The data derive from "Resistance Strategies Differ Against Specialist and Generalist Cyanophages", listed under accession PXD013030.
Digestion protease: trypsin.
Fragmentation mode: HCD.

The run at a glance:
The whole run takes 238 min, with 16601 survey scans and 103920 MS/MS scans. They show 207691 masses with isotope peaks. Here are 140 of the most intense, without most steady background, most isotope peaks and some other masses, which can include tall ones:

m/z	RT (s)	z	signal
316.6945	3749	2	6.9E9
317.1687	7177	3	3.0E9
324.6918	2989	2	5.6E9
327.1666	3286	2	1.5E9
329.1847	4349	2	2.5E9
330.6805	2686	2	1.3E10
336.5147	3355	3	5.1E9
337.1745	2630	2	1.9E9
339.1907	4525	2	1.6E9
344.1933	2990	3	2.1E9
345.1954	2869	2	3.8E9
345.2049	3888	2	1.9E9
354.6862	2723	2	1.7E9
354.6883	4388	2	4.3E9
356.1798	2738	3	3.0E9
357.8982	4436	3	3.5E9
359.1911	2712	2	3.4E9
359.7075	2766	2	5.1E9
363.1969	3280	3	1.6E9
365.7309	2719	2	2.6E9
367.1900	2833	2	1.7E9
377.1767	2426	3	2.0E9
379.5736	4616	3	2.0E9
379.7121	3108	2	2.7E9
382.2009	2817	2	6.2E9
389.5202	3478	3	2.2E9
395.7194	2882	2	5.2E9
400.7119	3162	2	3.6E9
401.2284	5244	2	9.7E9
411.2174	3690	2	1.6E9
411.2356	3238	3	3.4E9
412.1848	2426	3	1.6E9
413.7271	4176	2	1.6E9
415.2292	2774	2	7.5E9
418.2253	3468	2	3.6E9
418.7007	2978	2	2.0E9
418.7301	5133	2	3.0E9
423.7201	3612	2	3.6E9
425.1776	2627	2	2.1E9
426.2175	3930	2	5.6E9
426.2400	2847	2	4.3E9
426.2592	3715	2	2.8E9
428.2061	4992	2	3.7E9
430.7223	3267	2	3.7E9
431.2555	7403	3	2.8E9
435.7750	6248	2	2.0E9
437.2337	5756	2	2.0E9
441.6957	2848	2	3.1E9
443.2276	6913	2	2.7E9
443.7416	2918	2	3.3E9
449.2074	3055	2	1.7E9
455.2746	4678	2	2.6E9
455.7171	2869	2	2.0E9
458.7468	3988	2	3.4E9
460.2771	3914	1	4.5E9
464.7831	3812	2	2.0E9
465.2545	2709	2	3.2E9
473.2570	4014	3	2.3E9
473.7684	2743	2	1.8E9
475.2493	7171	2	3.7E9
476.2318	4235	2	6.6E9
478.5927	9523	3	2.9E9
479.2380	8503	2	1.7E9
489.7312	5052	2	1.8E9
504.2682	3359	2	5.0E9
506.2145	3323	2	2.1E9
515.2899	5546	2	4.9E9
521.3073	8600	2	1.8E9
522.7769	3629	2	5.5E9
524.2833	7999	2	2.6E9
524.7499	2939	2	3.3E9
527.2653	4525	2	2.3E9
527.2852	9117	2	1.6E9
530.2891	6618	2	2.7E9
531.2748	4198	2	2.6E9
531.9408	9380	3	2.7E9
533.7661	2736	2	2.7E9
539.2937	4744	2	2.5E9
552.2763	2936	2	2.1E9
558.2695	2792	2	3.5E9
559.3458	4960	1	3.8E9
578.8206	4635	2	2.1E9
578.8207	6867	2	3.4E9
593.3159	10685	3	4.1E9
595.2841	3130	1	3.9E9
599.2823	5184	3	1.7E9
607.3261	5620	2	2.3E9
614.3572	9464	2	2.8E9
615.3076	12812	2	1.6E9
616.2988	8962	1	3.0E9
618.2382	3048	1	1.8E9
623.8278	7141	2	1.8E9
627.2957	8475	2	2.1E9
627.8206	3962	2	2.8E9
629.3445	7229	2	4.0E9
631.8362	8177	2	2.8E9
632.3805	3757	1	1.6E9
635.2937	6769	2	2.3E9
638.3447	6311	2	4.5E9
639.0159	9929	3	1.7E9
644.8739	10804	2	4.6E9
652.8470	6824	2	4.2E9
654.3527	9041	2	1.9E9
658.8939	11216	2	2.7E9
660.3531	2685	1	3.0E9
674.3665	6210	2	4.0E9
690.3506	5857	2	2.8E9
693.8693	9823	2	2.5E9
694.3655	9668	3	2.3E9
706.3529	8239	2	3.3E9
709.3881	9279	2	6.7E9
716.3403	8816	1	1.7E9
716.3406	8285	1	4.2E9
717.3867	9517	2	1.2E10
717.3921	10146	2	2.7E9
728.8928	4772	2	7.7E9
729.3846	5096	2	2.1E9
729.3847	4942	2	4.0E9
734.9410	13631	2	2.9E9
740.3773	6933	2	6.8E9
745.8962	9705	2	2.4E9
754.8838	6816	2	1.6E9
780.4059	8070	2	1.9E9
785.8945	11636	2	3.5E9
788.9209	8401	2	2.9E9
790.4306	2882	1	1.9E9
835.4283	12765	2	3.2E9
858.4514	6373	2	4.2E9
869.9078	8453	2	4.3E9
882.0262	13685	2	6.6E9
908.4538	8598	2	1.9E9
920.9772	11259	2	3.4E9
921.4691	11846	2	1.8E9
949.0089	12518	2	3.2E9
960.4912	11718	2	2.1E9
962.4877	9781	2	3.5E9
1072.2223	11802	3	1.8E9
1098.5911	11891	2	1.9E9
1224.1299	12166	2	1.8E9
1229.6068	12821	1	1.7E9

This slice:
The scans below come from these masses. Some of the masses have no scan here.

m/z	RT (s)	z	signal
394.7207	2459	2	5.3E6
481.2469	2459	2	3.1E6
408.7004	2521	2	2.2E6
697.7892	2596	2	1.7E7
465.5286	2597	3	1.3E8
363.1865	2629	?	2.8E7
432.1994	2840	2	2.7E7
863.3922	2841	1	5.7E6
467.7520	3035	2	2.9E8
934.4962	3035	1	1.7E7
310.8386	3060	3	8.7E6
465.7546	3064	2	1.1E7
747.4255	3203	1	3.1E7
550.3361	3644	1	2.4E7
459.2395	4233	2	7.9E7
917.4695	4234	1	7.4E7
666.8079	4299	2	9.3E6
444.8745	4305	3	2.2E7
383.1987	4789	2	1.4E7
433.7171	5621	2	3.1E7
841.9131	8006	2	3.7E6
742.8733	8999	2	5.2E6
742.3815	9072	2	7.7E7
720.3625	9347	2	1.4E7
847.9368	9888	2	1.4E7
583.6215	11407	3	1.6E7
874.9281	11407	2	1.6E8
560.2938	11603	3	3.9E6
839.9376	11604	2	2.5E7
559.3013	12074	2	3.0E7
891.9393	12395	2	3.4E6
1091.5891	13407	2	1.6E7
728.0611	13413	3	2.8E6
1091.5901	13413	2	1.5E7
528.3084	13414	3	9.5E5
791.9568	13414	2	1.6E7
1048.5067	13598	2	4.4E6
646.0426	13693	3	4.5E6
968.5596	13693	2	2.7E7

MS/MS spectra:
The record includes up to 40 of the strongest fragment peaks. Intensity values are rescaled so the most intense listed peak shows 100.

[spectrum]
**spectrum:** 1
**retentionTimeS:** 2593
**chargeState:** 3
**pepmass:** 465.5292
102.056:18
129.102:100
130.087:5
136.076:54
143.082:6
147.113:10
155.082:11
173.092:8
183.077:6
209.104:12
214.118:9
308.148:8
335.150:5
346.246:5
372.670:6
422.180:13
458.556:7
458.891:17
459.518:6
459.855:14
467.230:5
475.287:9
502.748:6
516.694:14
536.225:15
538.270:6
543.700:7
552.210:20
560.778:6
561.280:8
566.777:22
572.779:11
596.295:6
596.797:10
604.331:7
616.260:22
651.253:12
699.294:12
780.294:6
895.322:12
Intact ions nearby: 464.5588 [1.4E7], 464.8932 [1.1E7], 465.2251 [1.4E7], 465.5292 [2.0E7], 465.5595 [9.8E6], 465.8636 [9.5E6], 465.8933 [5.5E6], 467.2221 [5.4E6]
Peak labels:
136.076 → imm Y
616.260 → y10(2+)
552.210 → y9(2+)
102.056 → imm E
536.225 → y4
516.694 → y8(2+)
459.855 → prec-17(3+)
422.180 → y3
651.253 → y5
895.322 → y7
308.148 → b5(2+)
543.700 → y9-17(2+)
780.294 → y6
372.670 → b6(2+)
335.150 → y2
Top candidate: YKAHDEDNSC(cam)R [almost certain]

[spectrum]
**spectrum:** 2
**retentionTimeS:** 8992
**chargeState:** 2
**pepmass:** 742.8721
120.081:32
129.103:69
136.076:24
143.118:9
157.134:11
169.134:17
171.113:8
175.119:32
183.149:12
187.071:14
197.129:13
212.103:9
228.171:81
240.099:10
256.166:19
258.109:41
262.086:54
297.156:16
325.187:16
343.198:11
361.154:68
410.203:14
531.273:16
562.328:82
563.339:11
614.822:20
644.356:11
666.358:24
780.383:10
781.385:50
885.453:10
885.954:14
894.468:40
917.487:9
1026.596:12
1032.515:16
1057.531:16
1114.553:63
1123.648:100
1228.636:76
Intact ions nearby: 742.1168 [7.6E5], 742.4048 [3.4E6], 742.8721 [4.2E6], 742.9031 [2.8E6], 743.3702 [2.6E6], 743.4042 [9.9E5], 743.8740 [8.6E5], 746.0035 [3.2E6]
Peak labels:
1114.553 → y9
781.385 → y6
258.109 → b3
894.468 → y7
175.119 → y1
666.358 → y5
136.076 → imm Y
1057.531 → y8
410.203 → b5-18
187.071 → b2
240.099 → b3-18
Top candidate: EGAIGYLN(deam)QSYIR [highly likely]; or EGAIGYLNQ(deam)SYIR [less likely]
Same sequence; the site is what is uncertain.

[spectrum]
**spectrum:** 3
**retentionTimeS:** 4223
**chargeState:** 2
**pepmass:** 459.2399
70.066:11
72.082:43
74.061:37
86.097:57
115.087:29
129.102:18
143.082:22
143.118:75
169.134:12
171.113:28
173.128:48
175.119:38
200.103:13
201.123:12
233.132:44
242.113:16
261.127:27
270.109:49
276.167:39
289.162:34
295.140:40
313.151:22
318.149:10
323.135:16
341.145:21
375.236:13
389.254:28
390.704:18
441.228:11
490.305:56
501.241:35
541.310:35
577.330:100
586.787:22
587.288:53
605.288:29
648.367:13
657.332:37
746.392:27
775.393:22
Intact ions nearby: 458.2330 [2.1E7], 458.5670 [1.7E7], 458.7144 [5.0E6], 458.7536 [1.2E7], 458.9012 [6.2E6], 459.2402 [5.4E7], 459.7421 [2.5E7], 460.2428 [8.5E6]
Peak labels:
577.330 → y5
86.097 → imm L/I
270.109 → b3
276.167 → y2
175.119 → y1
74.061 → imm T
389.254 → y3
313.151 → a4
341.145 → b4
242.113 → a3
323.135 → b4-18
648.367 → y6
Top candidate: (pyro)-QGTASTLTR [almost certain]

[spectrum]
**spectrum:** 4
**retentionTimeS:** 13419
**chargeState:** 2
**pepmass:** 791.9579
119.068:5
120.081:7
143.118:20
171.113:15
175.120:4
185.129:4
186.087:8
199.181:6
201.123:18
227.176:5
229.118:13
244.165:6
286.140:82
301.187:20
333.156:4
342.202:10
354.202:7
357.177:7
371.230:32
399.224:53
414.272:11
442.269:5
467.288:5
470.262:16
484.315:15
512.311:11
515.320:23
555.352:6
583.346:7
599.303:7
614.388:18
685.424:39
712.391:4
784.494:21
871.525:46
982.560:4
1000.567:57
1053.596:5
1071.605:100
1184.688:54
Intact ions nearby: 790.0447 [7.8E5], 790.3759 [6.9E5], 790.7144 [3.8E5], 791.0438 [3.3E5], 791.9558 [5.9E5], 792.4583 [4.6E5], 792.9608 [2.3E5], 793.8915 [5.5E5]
Peak labels:
1071.605 → y11
286.140 → b3
1000.567 → y10
1184.688 → y12
399.224 → b4
871.525 → y9
685.424 → y7
371.230 → a4
515.320 → y5
784.494 → y8
301.187 → y3
143.118 → a2
201.123 → internal VT
614.388 → y6
171.113 → b2
484.315 → a5
229.118 → internal ID
512.311 → b5
414.272 → y4
342.202 → internal IDI
583.346 → b6
244.165 → y2
199.181 → internal IL-28
555.352 → a6
227.176 → internal IL
1053.596 → y11-18
982.560 → y10-18
185.129 → internal LA
712.391 → b7
Top candidate: GIDILAESVAVTLGPK [almost certain]

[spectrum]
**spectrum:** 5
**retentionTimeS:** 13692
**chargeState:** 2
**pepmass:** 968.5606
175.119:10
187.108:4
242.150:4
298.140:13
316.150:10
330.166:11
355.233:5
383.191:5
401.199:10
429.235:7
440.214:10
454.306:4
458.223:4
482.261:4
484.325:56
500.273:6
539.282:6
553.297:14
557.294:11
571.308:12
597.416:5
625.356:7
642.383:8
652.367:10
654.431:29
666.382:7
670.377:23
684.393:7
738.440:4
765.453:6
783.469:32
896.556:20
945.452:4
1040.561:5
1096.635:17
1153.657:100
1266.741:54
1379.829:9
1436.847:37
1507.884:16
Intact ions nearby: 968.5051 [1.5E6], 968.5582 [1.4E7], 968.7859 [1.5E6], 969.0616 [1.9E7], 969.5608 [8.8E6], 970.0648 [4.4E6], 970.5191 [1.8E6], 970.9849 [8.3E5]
Peak labels:
1153.657 → b12
484.325 → y4
1266.741 → y12
1436.847 → y14
783.469 → b8
654.431 → y6
670.377 → b7
896.556 → y8
1096.635 → y10
1507.884 → y15
298.140 → b3-18
557.294 → b6
330.166 → internal SEL
316.150 → b3
175.119 → y1
652.367 → b7-18
1379.829 → y13
642.383 → a7
625.356 → y12-17(2+)
429.235 → b4
765.453 → b8-18
539.282 → b6-18
500.273 → b5
1040.561 → b11
355.233 → internal LAGL
242.150 → internal LAG
187.108 → b2
482.261 → b5-18
Top candidate: VSELAGLLGEAIEGLPLVR [almost certain]

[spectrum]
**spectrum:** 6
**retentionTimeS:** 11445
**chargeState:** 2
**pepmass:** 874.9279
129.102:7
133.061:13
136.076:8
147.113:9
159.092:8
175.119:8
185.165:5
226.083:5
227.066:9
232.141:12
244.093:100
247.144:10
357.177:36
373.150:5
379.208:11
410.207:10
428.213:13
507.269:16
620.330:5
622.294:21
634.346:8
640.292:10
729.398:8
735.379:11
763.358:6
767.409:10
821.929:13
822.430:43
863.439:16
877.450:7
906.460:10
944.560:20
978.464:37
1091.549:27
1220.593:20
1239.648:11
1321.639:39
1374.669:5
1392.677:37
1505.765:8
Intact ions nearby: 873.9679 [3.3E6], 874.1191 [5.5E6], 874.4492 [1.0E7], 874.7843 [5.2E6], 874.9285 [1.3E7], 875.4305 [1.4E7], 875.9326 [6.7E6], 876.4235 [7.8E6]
Peak labels:
244.093 → b2
1321.639 → y11
978.464 → y8
1392.677 → y12
357.177 → b3
1091.549 → y9
622.294 → y5
1220.593 → y10
863.439 → y7
507.269 → y4
428.213 → b4
232.141 → y2
379.208 → y3
735.379 → y6
640.292 → b6-18
410.207 → b4-18
227.066 → b2-17
175.119 → y1
1505.765 → y13
1374.669 → y12-18
226.083 → b2-18
Top candidate: DQIATEIDQIDQFGR [almost certain]

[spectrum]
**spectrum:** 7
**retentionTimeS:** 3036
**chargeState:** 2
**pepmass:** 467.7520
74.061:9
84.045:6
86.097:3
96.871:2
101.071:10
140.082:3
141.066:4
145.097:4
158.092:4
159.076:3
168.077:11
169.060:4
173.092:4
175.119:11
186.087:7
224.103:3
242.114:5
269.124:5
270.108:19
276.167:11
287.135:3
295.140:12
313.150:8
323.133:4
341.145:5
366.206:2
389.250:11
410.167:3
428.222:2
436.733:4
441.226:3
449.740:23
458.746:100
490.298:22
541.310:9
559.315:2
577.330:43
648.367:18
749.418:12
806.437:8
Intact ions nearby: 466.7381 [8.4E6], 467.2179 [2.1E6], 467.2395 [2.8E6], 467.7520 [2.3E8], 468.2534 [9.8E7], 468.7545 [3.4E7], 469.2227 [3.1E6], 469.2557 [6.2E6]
Against scan 3, this peptide measures about 17.02 Da heavier. Shared peaks include that scan's y1, y2, y3, y5 and y6. Shifted by that mass: scan 3's b3 to 287.135.
Peak labels:
458.746 → prec-18(2+)
577.330 → y5
490.298 → y4
270.108 → b3-17
648.367 → y6
749.418 → y7
389.250 → y3
276.167 → y2
168.077 → b2-18
175.119 → y1
101.071 → a1
74.061 → imm T
806.437 → y8
186.087 → b2
84.045 → imm Q-17
341.145 → b4-17
269.124 → b3-18
145.097 → internal TA-28
158.092 → a2
173.092 → internal TA
169.060 → b2-17
141.066 → internal GT-18
287.135 → b3
159.076 → internal GT
86.097 → imm L/I
366.206 → y7-18(2+)
559.315 → y5-18
Top candidate: QGTASTLTR [almost certain]

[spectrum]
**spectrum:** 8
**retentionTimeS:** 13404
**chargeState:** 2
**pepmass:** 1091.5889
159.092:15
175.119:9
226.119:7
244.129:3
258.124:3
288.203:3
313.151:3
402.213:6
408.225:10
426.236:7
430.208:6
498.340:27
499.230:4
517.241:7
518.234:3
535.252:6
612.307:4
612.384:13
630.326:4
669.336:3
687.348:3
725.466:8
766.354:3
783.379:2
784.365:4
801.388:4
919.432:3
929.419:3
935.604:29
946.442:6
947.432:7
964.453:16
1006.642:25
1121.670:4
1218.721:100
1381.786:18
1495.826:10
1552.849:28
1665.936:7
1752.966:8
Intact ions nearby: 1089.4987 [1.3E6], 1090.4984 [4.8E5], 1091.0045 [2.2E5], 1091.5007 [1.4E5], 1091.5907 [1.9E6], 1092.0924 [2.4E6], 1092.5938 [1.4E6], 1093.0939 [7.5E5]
Peak labels:
1218.721 → y11
935.604 → y8
1552.849 → y14
498.340 → y4
1006.642 → y9
1381.786 → y12
964.453 → b9
159.092 → imm W
612.384 → y5
1495.826 → y13
175.119 → y1
725.466 → y6
1752.966 → y16
947.432 → b9-17
1665.936 → y15
517.241 → b5
226.119 → b3-18
402.213 → a4
430.208 → b4
946.442 → b9-18
801.388 → b8
784.365 → b8-17
1121.670 → y10
499.230 → b5-18
630.326 → b6
258.124 → internal AW
288.203 → y2
687.348 → b7
244.129 → b3
669.336 → b7-18
783.379 → b8-18
Top candidate: ATAWSLGNYPDAPILNPLIR [almost certain]

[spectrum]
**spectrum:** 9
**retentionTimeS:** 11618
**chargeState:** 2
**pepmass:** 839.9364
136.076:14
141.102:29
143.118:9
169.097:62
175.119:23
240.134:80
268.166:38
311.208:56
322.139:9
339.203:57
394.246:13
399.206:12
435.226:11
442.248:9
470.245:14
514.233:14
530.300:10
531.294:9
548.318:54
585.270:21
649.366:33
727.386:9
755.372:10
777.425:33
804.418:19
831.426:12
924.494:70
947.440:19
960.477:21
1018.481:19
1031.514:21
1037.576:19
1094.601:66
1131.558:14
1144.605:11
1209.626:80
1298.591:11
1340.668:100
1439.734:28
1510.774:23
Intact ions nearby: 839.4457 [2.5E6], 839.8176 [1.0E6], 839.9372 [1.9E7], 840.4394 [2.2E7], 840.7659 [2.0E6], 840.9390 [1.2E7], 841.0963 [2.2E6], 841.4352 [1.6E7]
Peak labels:
1340.668 → y11
240.134 → b3
1209.626 → y10
924.494 → y7
1094.601 → y9
169.097 → b2
339.203 → b4
311.208 → a4
548.318 → y4
268.166 → internal PAV
649.366 → y5
777.425 → y6
141.102 → a2
1439.734 → y12
1510.774 → y13
175.119 → y1
585.270 → b6
804.418 → y14(2+)
1037.576 → y8
1131.558 → b11
470.245 → b5
136.076 → imm Y
514.233 → internal PAVMD
399.206 → internal PAVM
831.426 → prec-17(2+)
755.372 → b8
531.294 → y4-17
727.386 → a8
442.248 → a5
Top candidate: APAVMDGLFQTPIYR [almost certain]

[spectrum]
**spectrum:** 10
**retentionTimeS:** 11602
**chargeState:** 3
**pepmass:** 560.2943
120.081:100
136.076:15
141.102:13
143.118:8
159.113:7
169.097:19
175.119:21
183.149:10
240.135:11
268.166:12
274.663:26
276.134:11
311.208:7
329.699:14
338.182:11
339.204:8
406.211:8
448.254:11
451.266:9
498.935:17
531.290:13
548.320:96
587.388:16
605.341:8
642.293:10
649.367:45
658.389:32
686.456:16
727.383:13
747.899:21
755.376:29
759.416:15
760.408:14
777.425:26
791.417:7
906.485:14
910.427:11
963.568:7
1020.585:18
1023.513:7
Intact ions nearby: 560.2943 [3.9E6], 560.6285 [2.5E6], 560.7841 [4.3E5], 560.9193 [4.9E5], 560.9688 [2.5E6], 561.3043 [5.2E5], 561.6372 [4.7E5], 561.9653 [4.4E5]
Same neutral mass as scan 9, at another charge and at about the same time. Recurring here: scan 9's b2, b3, b4, b8, y1, y4, y5 and y6.
Peak labels:
120.081 → imm F
548.320 → y4
649.367 → y5
755.376 → b8
274.663 → y4(2+)
777.425 → y6
175.119 → y1
169.097 → b2
136.076 → imm Y
759.416 → y6-18
906.485 → y7-18
727.383 → a8
531.290 → y4-17
141.102 → a2
268.166 → internal PAV
276.134 → internal FQ
338.182 → y2
240.135 → b3
642.293 → b7
451.266 → y3
339.204 → b4
311.208 → a4
Top candidate: APAVMDGLFQTPIYR [almost certain]

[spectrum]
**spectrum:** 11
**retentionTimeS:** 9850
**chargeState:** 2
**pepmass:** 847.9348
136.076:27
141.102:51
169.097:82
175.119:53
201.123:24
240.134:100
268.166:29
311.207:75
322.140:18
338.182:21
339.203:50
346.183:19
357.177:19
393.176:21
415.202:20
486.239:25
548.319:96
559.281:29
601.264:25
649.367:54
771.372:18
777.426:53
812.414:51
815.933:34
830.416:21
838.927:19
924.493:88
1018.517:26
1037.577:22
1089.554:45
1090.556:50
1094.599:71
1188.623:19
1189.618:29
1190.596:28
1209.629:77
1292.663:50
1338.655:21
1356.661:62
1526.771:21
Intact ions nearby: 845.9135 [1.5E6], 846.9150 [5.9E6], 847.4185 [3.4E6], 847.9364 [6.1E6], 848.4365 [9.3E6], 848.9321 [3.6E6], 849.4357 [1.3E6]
Against scan 10, the neutral mass is about 15.99 Da heavier. The peaks in common include that scan's b2, b3, b4, y1, y2, y4, y5 and y6. Moved by the same mass: scan 10's b8 to 771.372.
Peak labels:
240.134 → b3
548.319 → y4
924.493 → y7
169.097 → b2
1209.629 → y10
311.207 → a4
1094.599 → y9
1356.661 → y11
649.367 → y5
175.119 → y1
777.426 → y6
812.414 → y14(2+)
141.102 → a2
1292.663 → y11-64
339.203 → b4
815.933 → prec-64(2+)
268.166 → internal PAV
136.076 → imm Y
601.264 → b6
486.239 → b5
1037.577 → y8
1526.771 → y13
338.182 → y2
1338.655 → y11-18
415.202 → internal PAVM(ox)
838.927 → prec-18(2+)
771.372 → b8
Top candidate: APAVM(ox)DGLFQTPIYR [almost certain]

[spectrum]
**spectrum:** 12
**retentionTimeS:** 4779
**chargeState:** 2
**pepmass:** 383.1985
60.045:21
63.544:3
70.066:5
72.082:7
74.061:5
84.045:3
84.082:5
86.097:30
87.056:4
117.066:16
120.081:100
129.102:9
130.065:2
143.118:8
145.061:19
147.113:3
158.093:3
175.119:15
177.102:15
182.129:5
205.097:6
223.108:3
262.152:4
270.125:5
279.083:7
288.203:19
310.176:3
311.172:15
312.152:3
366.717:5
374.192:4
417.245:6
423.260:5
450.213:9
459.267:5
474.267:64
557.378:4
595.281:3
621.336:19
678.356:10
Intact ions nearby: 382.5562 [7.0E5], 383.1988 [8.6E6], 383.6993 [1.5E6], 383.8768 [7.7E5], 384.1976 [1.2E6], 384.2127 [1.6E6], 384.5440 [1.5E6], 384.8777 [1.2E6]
Peak labels:
120.081 → imm F
474.267 → y4
86.097 → imm L/I
60.045 → a1
288.203 → y2
621.336 → y5
145.061 → b2
117.066 → a2
175.119 → y1
311.172 → y5(2+)
177.102 → internal GF-28
678.356 → y6
417.245 → y3
205.097 → internal GF
374.192 → prec-18(2+)
84.045 → imm E-18
158.093 → y1-17
Top candidate: SGFGEIR [almost certain]

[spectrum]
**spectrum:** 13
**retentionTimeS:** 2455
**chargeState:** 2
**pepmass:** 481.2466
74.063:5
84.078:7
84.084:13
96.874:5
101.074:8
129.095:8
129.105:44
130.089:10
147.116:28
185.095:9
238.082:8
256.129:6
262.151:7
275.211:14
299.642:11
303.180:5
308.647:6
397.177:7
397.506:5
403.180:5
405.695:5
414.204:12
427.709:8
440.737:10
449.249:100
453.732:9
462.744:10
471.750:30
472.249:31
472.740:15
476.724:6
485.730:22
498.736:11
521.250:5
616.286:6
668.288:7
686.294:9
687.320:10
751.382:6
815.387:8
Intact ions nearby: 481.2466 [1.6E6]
Peak labels:
449.249 → prec-64(2+)
472.249 → prec-18(2+)
472.740 → prec-17(2+)
299.642 → b5-18(2+)
687.320 → b6
815.387 → b7
751.382 → b7-64
616.286 → b5
308.647 → b5(2+)
Top candidate: RNPTM(ox)AQK [highly likely]

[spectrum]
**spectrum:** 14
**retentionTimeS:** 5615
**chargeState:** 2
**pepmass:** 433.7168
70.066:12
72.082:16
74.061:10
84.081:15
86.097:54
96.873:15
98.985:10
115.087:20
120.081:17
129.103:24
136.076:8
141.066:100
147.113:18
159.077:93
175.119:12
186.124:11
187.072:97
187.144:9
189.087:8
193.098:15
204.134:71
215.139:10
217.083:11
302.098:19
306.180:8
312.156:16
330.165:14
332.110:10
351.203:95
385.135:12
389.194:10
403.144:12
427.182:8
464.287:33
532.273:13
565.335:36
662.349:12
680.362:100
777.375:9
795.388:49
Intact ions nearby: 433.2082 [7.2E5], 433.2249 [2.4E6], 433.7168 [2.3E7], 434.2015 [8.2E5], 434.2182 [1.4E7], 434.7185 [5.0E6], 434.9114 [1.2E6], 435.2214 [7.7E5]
Peak labels:
680.362 → y6
187.072 → b2
351.203 → y3
159.077 → a2
204.134 → y2
86.097 → imm L/I
795.388 → y7
565.335 → y5
464.287 → y4
129.103 → y1-18
302.098 → b3
147.113 → y1
120.081 → imm F
312.156 → internal DTI-18
84.081 → imm K-17
330.165 → internal DTI
385.135 → b4-18
403.144 → b4
662.349 → y6-18
217.083 → internal DT
186.124 → y2-18
332.110 → internal DDT
389.194 → y7-18(2+)
74.061 → imm T
215.139 → internal TI
187.144 → internal TI-28
777.375 → y7-18
189.087 → internal DT-28
Top candidate: ADDTIFGK [almost certain]

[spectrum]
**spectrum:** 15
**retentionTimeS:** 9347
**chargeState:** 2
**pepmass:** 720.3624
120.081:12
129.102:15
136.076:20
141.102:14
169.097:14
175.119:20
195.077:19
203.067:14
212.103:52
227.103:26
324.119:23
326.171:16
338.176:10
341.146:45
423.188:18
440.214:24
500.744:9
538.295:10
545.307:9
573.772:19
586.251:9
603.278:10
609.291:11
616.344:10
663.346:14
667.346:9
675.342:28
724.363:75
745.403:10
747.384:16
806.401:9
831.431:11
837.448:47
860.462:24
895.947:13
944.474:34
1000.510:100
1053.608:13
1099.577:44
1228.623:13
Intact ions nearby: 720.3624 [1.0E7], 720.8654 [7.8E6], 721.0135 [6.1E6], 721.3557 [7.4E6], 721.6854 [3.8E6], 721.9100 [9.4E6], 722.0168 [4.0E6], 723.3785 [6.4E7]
Peak labels:
1000.510 → y8
724.363 → y6
212.103 → b2
837.448 → y7
341.146 → b3
1099.577 → y9
227.103 → internal PE
440.214 → b4
324.119 → b3-17
175.119 → y1
136.076 → imm Y
195.077 → b2-17
423.188 → b4-17
326.171 → internal PEV
663.346 → y11(2+)
1228.623 → y10
603.278 → b5
538.295 → y4
667.346 → y5
586.251 → b5-17
Top candidate: NPEVYLGEYSLR [almost certain]
Probably co-isolated: SDAPADDYRNPVLMAGDVVR, 3+, precursor 721.02. Ions: b2 203.067, y5 545.307, y6 616.344, y7 747.384, y8 860.462

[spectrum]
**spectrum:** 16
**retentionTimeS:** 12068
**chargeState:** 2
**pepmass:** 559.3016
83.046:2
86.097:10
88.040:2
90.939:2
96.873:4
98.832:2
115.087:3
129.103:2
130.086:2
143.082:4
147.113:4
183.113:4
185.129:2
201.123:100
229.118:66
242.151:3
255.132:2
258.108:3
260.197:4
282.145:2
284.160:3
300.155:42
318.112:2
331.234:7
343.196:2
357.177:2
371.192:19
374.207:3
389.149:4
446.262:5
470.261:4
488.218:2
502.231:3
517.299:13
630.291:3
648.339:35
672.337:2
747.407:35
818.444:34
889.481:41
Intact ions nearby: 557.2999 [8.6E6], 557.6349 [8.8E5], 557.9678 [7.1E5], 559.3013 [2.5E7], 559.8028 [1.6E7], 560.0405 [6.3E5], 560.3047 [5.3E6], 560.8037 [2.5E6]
Peak labels:
201.123 → a2
229.118 → b2
300.155 → b3
889.481 → y9
747.407 → y7
648.339 → y6
818.444 → y8
371.192 → b4
517.299 → y5
86.097 → imm L/I
331.234 → y3
446.262 → y4
143.082 → internal AA
147.113 → y1
470.261 → b5
260.197 → y2
389.149 → internal MADA
374.207 → y7(2+)
242.151 → internal AAV
115.087 → internal AA-28
258.108 → internal ADA
282.145 → b3-18
318.112 → internal MAD
88.040 → a1
129.103 → y1-18
185.129 → internal LA
672.337 → b7
130.086 → y1-17
343.196 → a4
Top candidate: DLAAVMADALK [almost certain]

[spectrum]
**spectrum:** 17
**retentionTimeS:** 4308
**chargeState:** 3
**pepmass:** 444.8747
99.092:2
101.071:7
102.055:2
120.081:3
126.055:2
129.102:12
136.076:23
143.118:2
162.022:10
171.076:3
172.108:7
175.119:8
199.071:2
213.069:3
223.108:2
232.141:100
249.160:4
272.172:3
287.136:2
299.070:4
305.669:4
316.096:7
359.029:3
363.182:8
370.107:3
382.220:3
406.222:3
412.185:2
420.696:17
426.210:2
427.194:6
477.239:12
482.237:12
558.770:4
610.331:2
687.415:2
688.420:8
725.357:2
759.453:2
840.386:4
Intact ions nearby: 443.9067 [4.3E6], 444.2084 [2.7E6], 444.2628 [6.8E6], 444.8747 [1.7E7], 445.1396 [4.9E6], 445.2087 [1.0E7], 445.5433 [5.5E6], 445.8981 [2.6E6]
Peak labels:
136.076 → imm Y
420.696 → y7(2+)
482.237 → y4
477.239 → y8(2+)
363.182 → y6(2+)
175.119 → y1
840.386 → y7
305.669 → y5(2+)
558.770 → y9(2+)
610.331 → y5
725.357 → y6
102.055 → a1
199.071 → b2-18
412.185 → y7-17(2+)
Top candidate: ESYIDDKGSYR [almost certain]

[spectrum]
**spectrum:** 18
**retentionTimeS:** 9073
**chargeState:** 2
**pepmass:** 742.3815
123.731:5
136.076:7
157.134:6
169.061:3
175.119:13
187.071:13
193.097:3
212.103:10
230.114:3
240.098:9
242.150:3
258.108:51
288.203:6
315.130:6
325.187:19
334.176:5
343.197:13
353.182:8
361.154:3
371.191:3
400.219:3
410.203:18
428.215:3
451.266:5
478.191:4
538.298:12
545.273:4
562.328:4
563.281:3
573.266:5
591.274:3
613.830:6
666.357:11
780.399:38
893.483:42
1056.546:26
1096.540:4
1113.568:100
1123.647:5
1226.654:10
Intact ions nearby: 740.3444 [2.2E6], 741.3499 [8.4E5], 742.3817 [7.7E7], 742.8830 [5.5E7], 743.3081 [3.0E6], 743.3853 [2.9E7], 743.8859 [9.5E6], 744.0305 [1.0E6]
Relative to scan 2, the neutral mass is about 0.98 Da lighter. The peaks in common include that scan's b2, b3, y1 and y5. Moved by the same mass: that scan's y6 to 780.399, y7 to 893.483, y8 to 1056.546, y9 to 1113.568.
Peak labels:
1113.568 → y9
258.108 → b3
893.483 → y7
780.399 → y6
1056.546 → y8
410.203 → b5-18
187.071 → b2
175.119 → y1
343.197 → a4
538.298 → y4
666.357 → y5
1226.654 → y10
240.098 → b3-18
353.182 → b4-18
136.076 → imm Y
288.203 → y2
613.830 → y10(2+)
573.266 → b6-18
334.176 → internal IGY
451.266 → y3
1096.540 → y9-17
400.219 → a5
169.061 → b2-18
230.114 → a3
591.274 → b6
371.191 → b4
563.281 → a6
428.215 → b5
242.150 → internal GAI
Top candidate: EGAIGYLNQSYIR [almost certain]

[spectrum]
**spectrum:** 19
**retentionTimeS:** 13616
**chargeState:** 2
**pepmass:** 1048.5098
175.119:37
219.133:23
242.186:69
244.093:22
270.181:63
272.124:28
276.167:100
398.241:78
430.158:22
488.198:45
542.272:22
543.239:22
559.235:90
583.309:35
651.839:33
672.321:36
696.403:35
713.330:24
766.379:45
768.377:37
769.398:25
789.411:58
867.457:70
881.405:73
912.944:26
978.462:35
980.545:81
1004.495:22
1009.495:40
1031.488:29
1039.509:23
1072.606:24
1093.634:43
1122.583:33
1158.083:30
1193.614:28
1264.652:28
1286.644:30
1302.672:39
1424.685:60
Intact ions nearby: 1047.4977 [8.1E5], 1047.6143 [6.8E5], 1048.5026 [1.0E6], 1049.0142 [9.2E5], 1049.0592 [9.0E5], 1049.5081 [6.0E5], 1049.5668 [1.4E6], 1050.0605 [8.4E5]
Peak labels:
276.167 → y2
559.235 → b5
881.405 → y7
242.186 → internal IK
1424.685 → y12
488.198 → b4
766.379 → y6
1009.495 → y8
175.119 → y1
672.321 → b6
1122.583 → y9
1264.652 → y11
1193.614 → y10
272.124 → b2
912.944 → y16(2+)
769.398 → y13(2+)
1039.509 → prec-18(2+)
Top candidate: (cam)-VDTDAIC(cam)AAIKDVFEDTR [about even]

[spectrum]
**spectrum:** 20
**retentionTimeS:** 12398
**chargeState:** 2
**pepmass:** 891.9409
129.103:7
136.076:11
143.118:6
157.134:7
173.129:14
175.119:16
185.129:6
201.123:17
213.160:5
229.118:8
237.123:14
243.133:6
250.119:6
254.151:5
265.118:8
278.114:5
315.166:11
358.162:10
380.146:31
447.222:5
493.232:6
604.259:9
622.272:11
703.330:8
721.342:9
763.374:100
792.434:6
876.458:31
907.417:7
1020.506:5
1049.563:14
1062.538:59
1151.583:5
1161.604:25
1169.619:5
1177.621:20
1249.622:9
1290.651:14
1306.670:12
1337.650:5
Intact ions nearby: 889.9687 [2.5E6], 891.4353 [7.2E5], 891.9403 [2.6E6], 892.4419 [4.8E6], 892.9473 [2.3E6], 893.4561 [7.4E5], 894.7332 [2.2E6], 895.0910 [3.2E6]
Peak labels:
763.374 → y7
1062.538 → y9
380.146 → b3
876.458 → y8
1161.604 → y10
175.119 → y1
237.123 → a2
1290.651 → y11
136.076 → imm Y
622.272 → b5
358.162 → internal DLE
604.259 → b5-18
721.342 → b6
229.118 → internal DL
265.118 → b2
703.330 → b6-18
907.417 → b7
243.133 → internal LE
493.232 → b4
1020.506 → b8
Top candidate: TYDLEVWLPGAEAYR [almost certain]
Probably co-isolated: SINYEGAGTVEFLLDR, 2+, precursor 892.45. Ions: b2 201.123, b3 315.166, y9 1049.563, y11 1177.621, y12 1306.670

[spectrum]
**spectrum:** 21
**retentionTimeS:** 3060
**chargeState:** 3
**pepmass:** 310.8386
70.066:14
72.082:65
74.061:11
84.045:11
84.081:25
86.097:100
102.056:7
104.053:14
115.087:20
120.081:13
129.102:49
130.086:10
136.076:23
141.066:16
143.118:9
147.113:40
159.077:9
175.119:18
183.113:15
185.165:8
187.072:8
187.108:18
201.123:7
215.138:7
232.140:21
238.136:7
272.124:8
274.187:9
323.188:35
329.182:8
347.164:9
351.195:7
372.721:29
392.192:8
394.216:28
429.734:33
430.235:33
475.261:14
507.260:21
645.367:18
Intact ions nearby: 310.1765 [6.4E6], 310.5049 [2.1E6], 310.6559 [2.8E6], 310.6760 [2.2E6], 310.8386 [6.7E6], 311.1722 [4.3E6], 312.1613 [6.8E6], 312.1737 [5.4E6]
Peak labels:
86.097 → imm L/I
72.082 → imm V
323.188 → y6(2+)
430.235 → y8(2+)
372.721 → y7(2+)
84.081 → imm K-17
232.140 → y2
175.119 → y1
645.367 → y6
475.261 → y4
347.164 → y3
159.077 → a2
272.124 → internal DVG
187.072 → b2
238.136 → y4(2+)
Top candidate: ADVGLKDGR [almost certain]

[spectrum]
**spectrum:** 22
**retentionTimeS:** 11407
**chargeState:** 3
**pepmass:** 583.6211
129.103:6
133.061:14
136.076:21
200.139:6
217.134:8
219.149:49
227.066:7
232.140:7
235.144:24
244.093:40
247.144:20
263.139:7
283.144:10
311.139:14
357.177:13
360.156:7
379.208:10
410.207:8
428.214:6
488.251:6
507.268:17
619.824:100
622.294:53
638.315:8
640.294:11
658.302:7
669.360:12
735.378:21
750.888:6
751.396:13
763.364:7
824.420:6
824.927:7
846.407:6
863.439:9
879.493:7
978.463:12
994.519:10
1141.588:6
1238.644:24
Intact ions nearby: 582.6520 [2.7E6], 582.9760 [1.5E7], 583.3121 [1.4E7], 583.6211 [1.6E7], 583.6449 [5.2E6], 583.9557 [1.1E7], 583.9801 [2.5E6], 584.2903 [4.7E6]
Same neutral mass as scan 6, at another charge. Shared peaks include scan 6's b4, y2, y3, y4, y5, y6, y7 and y8.
Peak labels:
622.294 → y5
244.093 → b2
735.378 → y6
507.268 → y4
357.177 → b3
978.463 → y8
640.294 → b6-18
379.208 → y3
863.439 → y7
410.207 → b4-18
658.302 → b6
232.140 → y2
227.066 → b2-17
846.407 → y7-17
428.214 → b4
Top candidate: DQIATEIDQIDQFGR [almost certain]
Probably co-isolated: VFYVPFDKLSEQFK, 3+, precursor 582.98. Ions: b2 247.144, y5 638.315, y6 751.396, y7 879.493, y8 994.519, y9 1141.588, y10 1238.644

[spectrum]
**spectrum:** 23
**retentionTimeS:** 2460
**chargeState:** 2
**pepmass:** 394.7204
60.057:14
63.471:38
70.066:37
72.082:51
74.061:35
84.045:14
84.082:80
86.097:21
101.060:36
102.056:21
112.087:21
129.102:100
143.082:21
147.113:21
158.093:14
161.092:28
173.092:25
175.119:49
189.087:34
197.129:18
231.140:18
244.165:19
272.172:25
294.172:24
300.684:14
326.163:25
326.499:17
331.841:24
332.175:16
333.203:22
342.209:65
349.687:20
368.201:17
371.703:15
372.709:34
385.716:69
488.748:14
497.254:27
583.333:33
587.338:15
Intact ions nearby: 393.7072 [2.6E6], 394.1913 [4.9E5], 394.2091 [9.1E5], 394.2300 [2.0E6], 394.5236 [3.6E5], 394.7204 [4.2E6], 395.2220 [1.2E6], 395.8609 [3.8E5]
Peak labels: no ion series assigned
Top candidate: no confident match

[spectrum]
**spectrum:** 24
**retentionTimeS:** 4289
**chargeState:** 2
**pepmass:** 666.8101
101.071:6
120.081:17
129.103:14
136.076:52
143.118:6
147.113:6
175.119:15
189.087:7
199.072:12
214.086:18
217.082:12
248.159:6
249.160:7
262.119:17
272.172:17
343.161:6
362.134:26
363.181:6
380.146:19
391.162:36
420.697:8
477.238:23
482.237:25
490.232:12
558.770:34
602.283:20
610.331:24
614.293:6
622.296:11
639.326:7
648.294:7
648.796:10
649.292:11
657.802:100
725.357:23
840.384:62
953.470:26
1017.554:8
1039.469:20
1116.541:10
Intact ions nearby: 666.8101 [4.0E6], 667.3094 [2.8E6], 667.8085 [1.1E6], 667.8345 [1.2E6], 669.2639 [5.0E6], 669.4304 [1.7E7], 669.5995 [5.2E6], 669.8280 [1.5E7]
The same neutral mass as scan 17, at another charge and at about the same time. Shared peaks include that scan's y4, y5, y6, y6(2+), y7, y7(2+), y8(2+) and y9(2+).
Peak labels:
657.802 → prec-18(2+)
840.384 → y7
136.076 → imm Y
558.770 → y9(2+)
953.470 → y8
362.134 → b3-18
482.237 → y4
610.331 → y5
725.357 → y6
477.238 → y8(2+)
602.283 → y10(2+)
380.146 → b3
175.119 → y1
217.082 → b2
199.072 → b2-18
1116.541 → y9
420.697 → y7(2+)
189.087 → a2
363.181 → y6(2+)
Top candidate: ESYIDDKGSYR [almost certain]

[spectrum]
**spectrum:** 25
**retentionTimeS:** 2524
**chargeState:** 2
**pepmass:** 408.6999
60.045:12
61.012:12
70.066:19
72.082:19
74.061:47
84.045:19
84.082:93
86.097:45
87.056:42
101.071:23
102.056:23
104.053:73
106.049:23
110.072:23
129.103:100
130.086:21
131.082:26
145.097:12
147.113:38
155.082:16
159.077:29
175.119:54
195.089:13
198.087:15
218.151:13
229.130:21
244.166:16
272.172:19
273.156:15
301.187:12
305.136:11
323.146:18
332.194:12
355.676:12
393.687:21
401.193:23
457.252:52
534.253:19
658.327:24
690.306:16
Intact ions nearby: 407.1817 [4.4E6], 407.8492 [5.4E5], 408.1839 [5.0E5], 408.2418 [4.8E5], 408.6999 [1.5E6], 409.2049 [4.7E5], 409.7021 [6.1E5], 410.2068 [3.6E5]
Peak labels:
175.119 → y1
457.252 → y5
159.077 → b2
131.082 → a2
658.327 → y8
229.130 → y5(2+)
70.066 → imm P
198.087 → b3-18
60.045 → imm S
Top candidate: ASGGSPGAGR [highly likely]

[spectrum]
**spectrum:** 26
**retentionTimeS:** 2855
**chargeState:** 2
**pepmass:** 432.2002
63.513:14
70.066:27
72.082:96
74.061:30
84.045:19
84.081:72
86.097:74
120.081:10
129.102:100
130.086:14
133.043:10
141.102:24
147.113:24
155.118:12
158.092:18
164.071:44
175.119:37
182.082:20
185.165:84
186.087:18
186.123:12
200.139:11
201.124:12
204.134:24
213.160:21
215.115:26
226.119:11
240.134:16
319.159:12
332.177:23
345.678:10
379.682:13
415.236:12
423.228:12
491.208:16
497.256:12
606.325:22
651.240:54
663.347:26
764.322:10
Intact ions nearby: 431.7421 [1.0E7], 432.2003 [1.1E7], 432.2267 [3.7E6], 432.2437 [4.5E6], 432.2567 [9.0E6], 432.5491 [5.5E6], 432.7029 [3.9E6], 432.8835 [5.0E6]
Peak labels:
129.102 → y1-18
72.082 → imm V
185.165 → a2
86.097 → imm L/I
84.081 → imm K-17
651.240 → y6
147.113 → y1
204.134 → y2
213.160 → b2
491.208 → y5
130.086 → y1-17
319.159 → y3
186.123 → y2-18
133.043 → imm C(cam)
764.322 → y7
Top candidate: VLC(cam)GDN(deam)GK [almost certain]

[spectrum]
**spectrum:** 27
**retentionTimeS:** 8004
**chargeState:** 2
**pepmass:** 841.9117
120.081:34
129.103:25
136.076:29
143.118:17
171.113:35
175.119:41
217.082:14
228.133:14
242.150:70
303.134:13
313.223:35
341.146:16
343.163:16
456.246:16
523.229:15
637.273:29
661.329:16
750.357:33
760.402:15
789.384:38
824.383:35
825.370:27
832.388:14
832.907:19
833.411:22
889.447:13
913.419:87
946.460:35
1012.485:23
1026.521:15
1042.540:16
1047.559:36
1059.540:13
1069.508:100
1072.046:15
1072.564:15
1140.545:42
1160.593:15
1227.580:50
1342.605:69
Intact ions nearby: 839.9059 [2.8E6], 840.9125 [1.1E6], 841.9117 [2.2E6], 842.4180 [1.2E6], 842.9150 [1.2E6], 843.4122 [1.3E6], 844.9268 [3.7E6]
Peak labels:
1069.508 → y9
913.419 → y7
242.150 → b3
1342.605 → y12
1227.580 → y11
1140.545 → y10
175.119 → y1
171.113 → b2
750.357 → y6
136.076 → imm Y
637.273 → y5
1012.485 → y8
833.411 → prec-18(2+) iso1
832.907 → prec-18(2+)
143.118 → a2
456.246 → b5
343.163 → internal GAVD
1160.593 → b12
523.229 → y4
228.133 → internal LN
Top candidate: LGAVDSAGVYLNC(cam)STR [almost certain]

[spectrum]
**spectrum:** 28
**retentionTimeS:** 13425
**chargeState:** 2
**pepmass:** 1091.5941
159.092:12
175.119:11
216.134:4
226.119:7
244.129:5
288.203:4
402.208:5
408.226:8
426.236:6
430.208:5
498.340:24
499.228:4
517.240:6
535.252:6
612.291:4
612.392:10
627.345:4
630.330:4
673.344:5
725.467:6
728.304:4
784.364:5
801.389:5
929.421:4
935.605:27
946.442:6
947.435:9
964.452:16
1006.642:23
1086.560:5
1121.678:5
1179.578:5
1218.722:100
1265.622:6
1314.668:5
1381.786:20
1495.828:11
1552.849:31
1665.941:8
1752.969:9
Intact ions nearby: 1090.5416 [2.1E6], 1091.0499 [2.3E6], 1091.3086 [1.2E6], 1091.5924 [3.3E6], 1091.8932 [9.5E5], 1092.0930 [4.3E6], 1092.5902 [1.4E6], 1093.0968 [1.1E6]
The same precursor as scan 8 and at about the same time. Shared peaks include scan 8's y9, y10, y11, y12, y13, y14, y15 and y16.
Peak labels:
1218.722 → y11
1552.849 → y14
935.605 → y8
498.340 → y4
1006.642 → y9
1381.786 → y12
964.452 → b9
159.092 → imm W
175.119 → y1
1495.828 → y13
1752.969 → y16
947.435 → b9-17
1665.941 → y15
226.119 → b3-18
725.467 → y6
517.240 → b5
946.442 → b9-18
801.389 → b8
784.364 → b8-17
244.129 → b3
430.208 → b4
1121.678 → y10
499.228 → b5-18
216.134 → a3
630.330 → b6
288.203 → y2
Top candidate: ATAWSLGNYPDAPILNPLIR [highly likely]

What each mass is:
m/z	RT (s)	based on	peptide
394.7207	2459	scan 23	no label
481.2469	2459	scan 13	RNPTM(ox)AQK
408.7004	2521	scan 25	ASGGSPGAGR
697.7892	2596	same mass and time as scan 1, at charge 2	YKAHDEDNSC(cam)R
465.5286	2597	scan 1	YKAHDEDNSC(cam)R
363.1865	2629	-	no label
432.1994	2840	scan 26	VLC(cam)GDN(deam)GK
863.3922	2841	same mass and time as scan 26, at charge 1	VLC(cam)GDN(deam)GK
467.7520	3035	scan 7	QGTASTLTR
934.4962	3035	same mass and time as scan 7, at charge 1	QGTASTLTR
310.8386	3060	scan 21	ADVGLKDGR
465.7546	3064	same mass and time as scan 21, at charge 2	ADVGLKDGR
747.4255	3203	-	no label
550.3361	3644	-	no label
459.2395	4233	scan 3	(pyro)-QGTASTLTR
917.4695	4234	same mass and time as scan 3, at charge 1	(pyro)-QGTASTLTR
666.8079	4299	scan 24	ESYIDDKGSYR
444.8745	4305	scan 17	ESYIDDKGSYR
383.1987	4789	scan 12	SGFGEIR
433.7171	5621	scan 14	ADDTIFGK
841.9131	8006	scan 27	LGAVDSAGVYLNC(cam)STR
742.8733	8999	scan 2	EGAIGYLN(deam)QSYIR (site uncertain)
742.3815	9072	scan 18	EGAIGYLNQSYIR
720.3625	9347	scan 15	NPEVYLGEYSLR
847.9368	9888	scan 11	APAVM(ox)DGLFQTPIYR
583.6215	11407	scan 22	DQIATEIDQIDQFGR
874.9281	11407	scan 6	DQIATEIDQIDQFGR
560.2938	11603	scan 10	APAVMDGLFQTPIYR
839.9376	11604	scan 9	APAVMDGLFQTPIYR
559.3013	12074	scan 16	DLAAVMADALK
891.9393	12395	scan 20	TYDLEVWLPGAEAYR
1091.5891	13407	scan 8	ATAWSLGNYPDAPILNPLIR
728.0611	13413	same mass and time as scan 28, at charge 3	ATAWSLGNYPDAPILNPLIR
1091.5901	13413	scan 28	ATAWSLGNYPDAPILNPLIR
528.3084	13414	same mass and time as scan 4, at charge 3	GIDILAESVAVTLGPK
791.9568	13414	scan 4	GIDILAESVAVTLGPK
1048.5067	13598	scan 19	(cam)-VDTDAIC(cam)AAIKDVFEDTR (only a guess)
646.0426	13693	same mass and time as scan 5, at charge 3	VSELAGLLGEAIEGLPLVR
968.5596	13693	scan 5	VSELAGLLGEAIEGLPLVR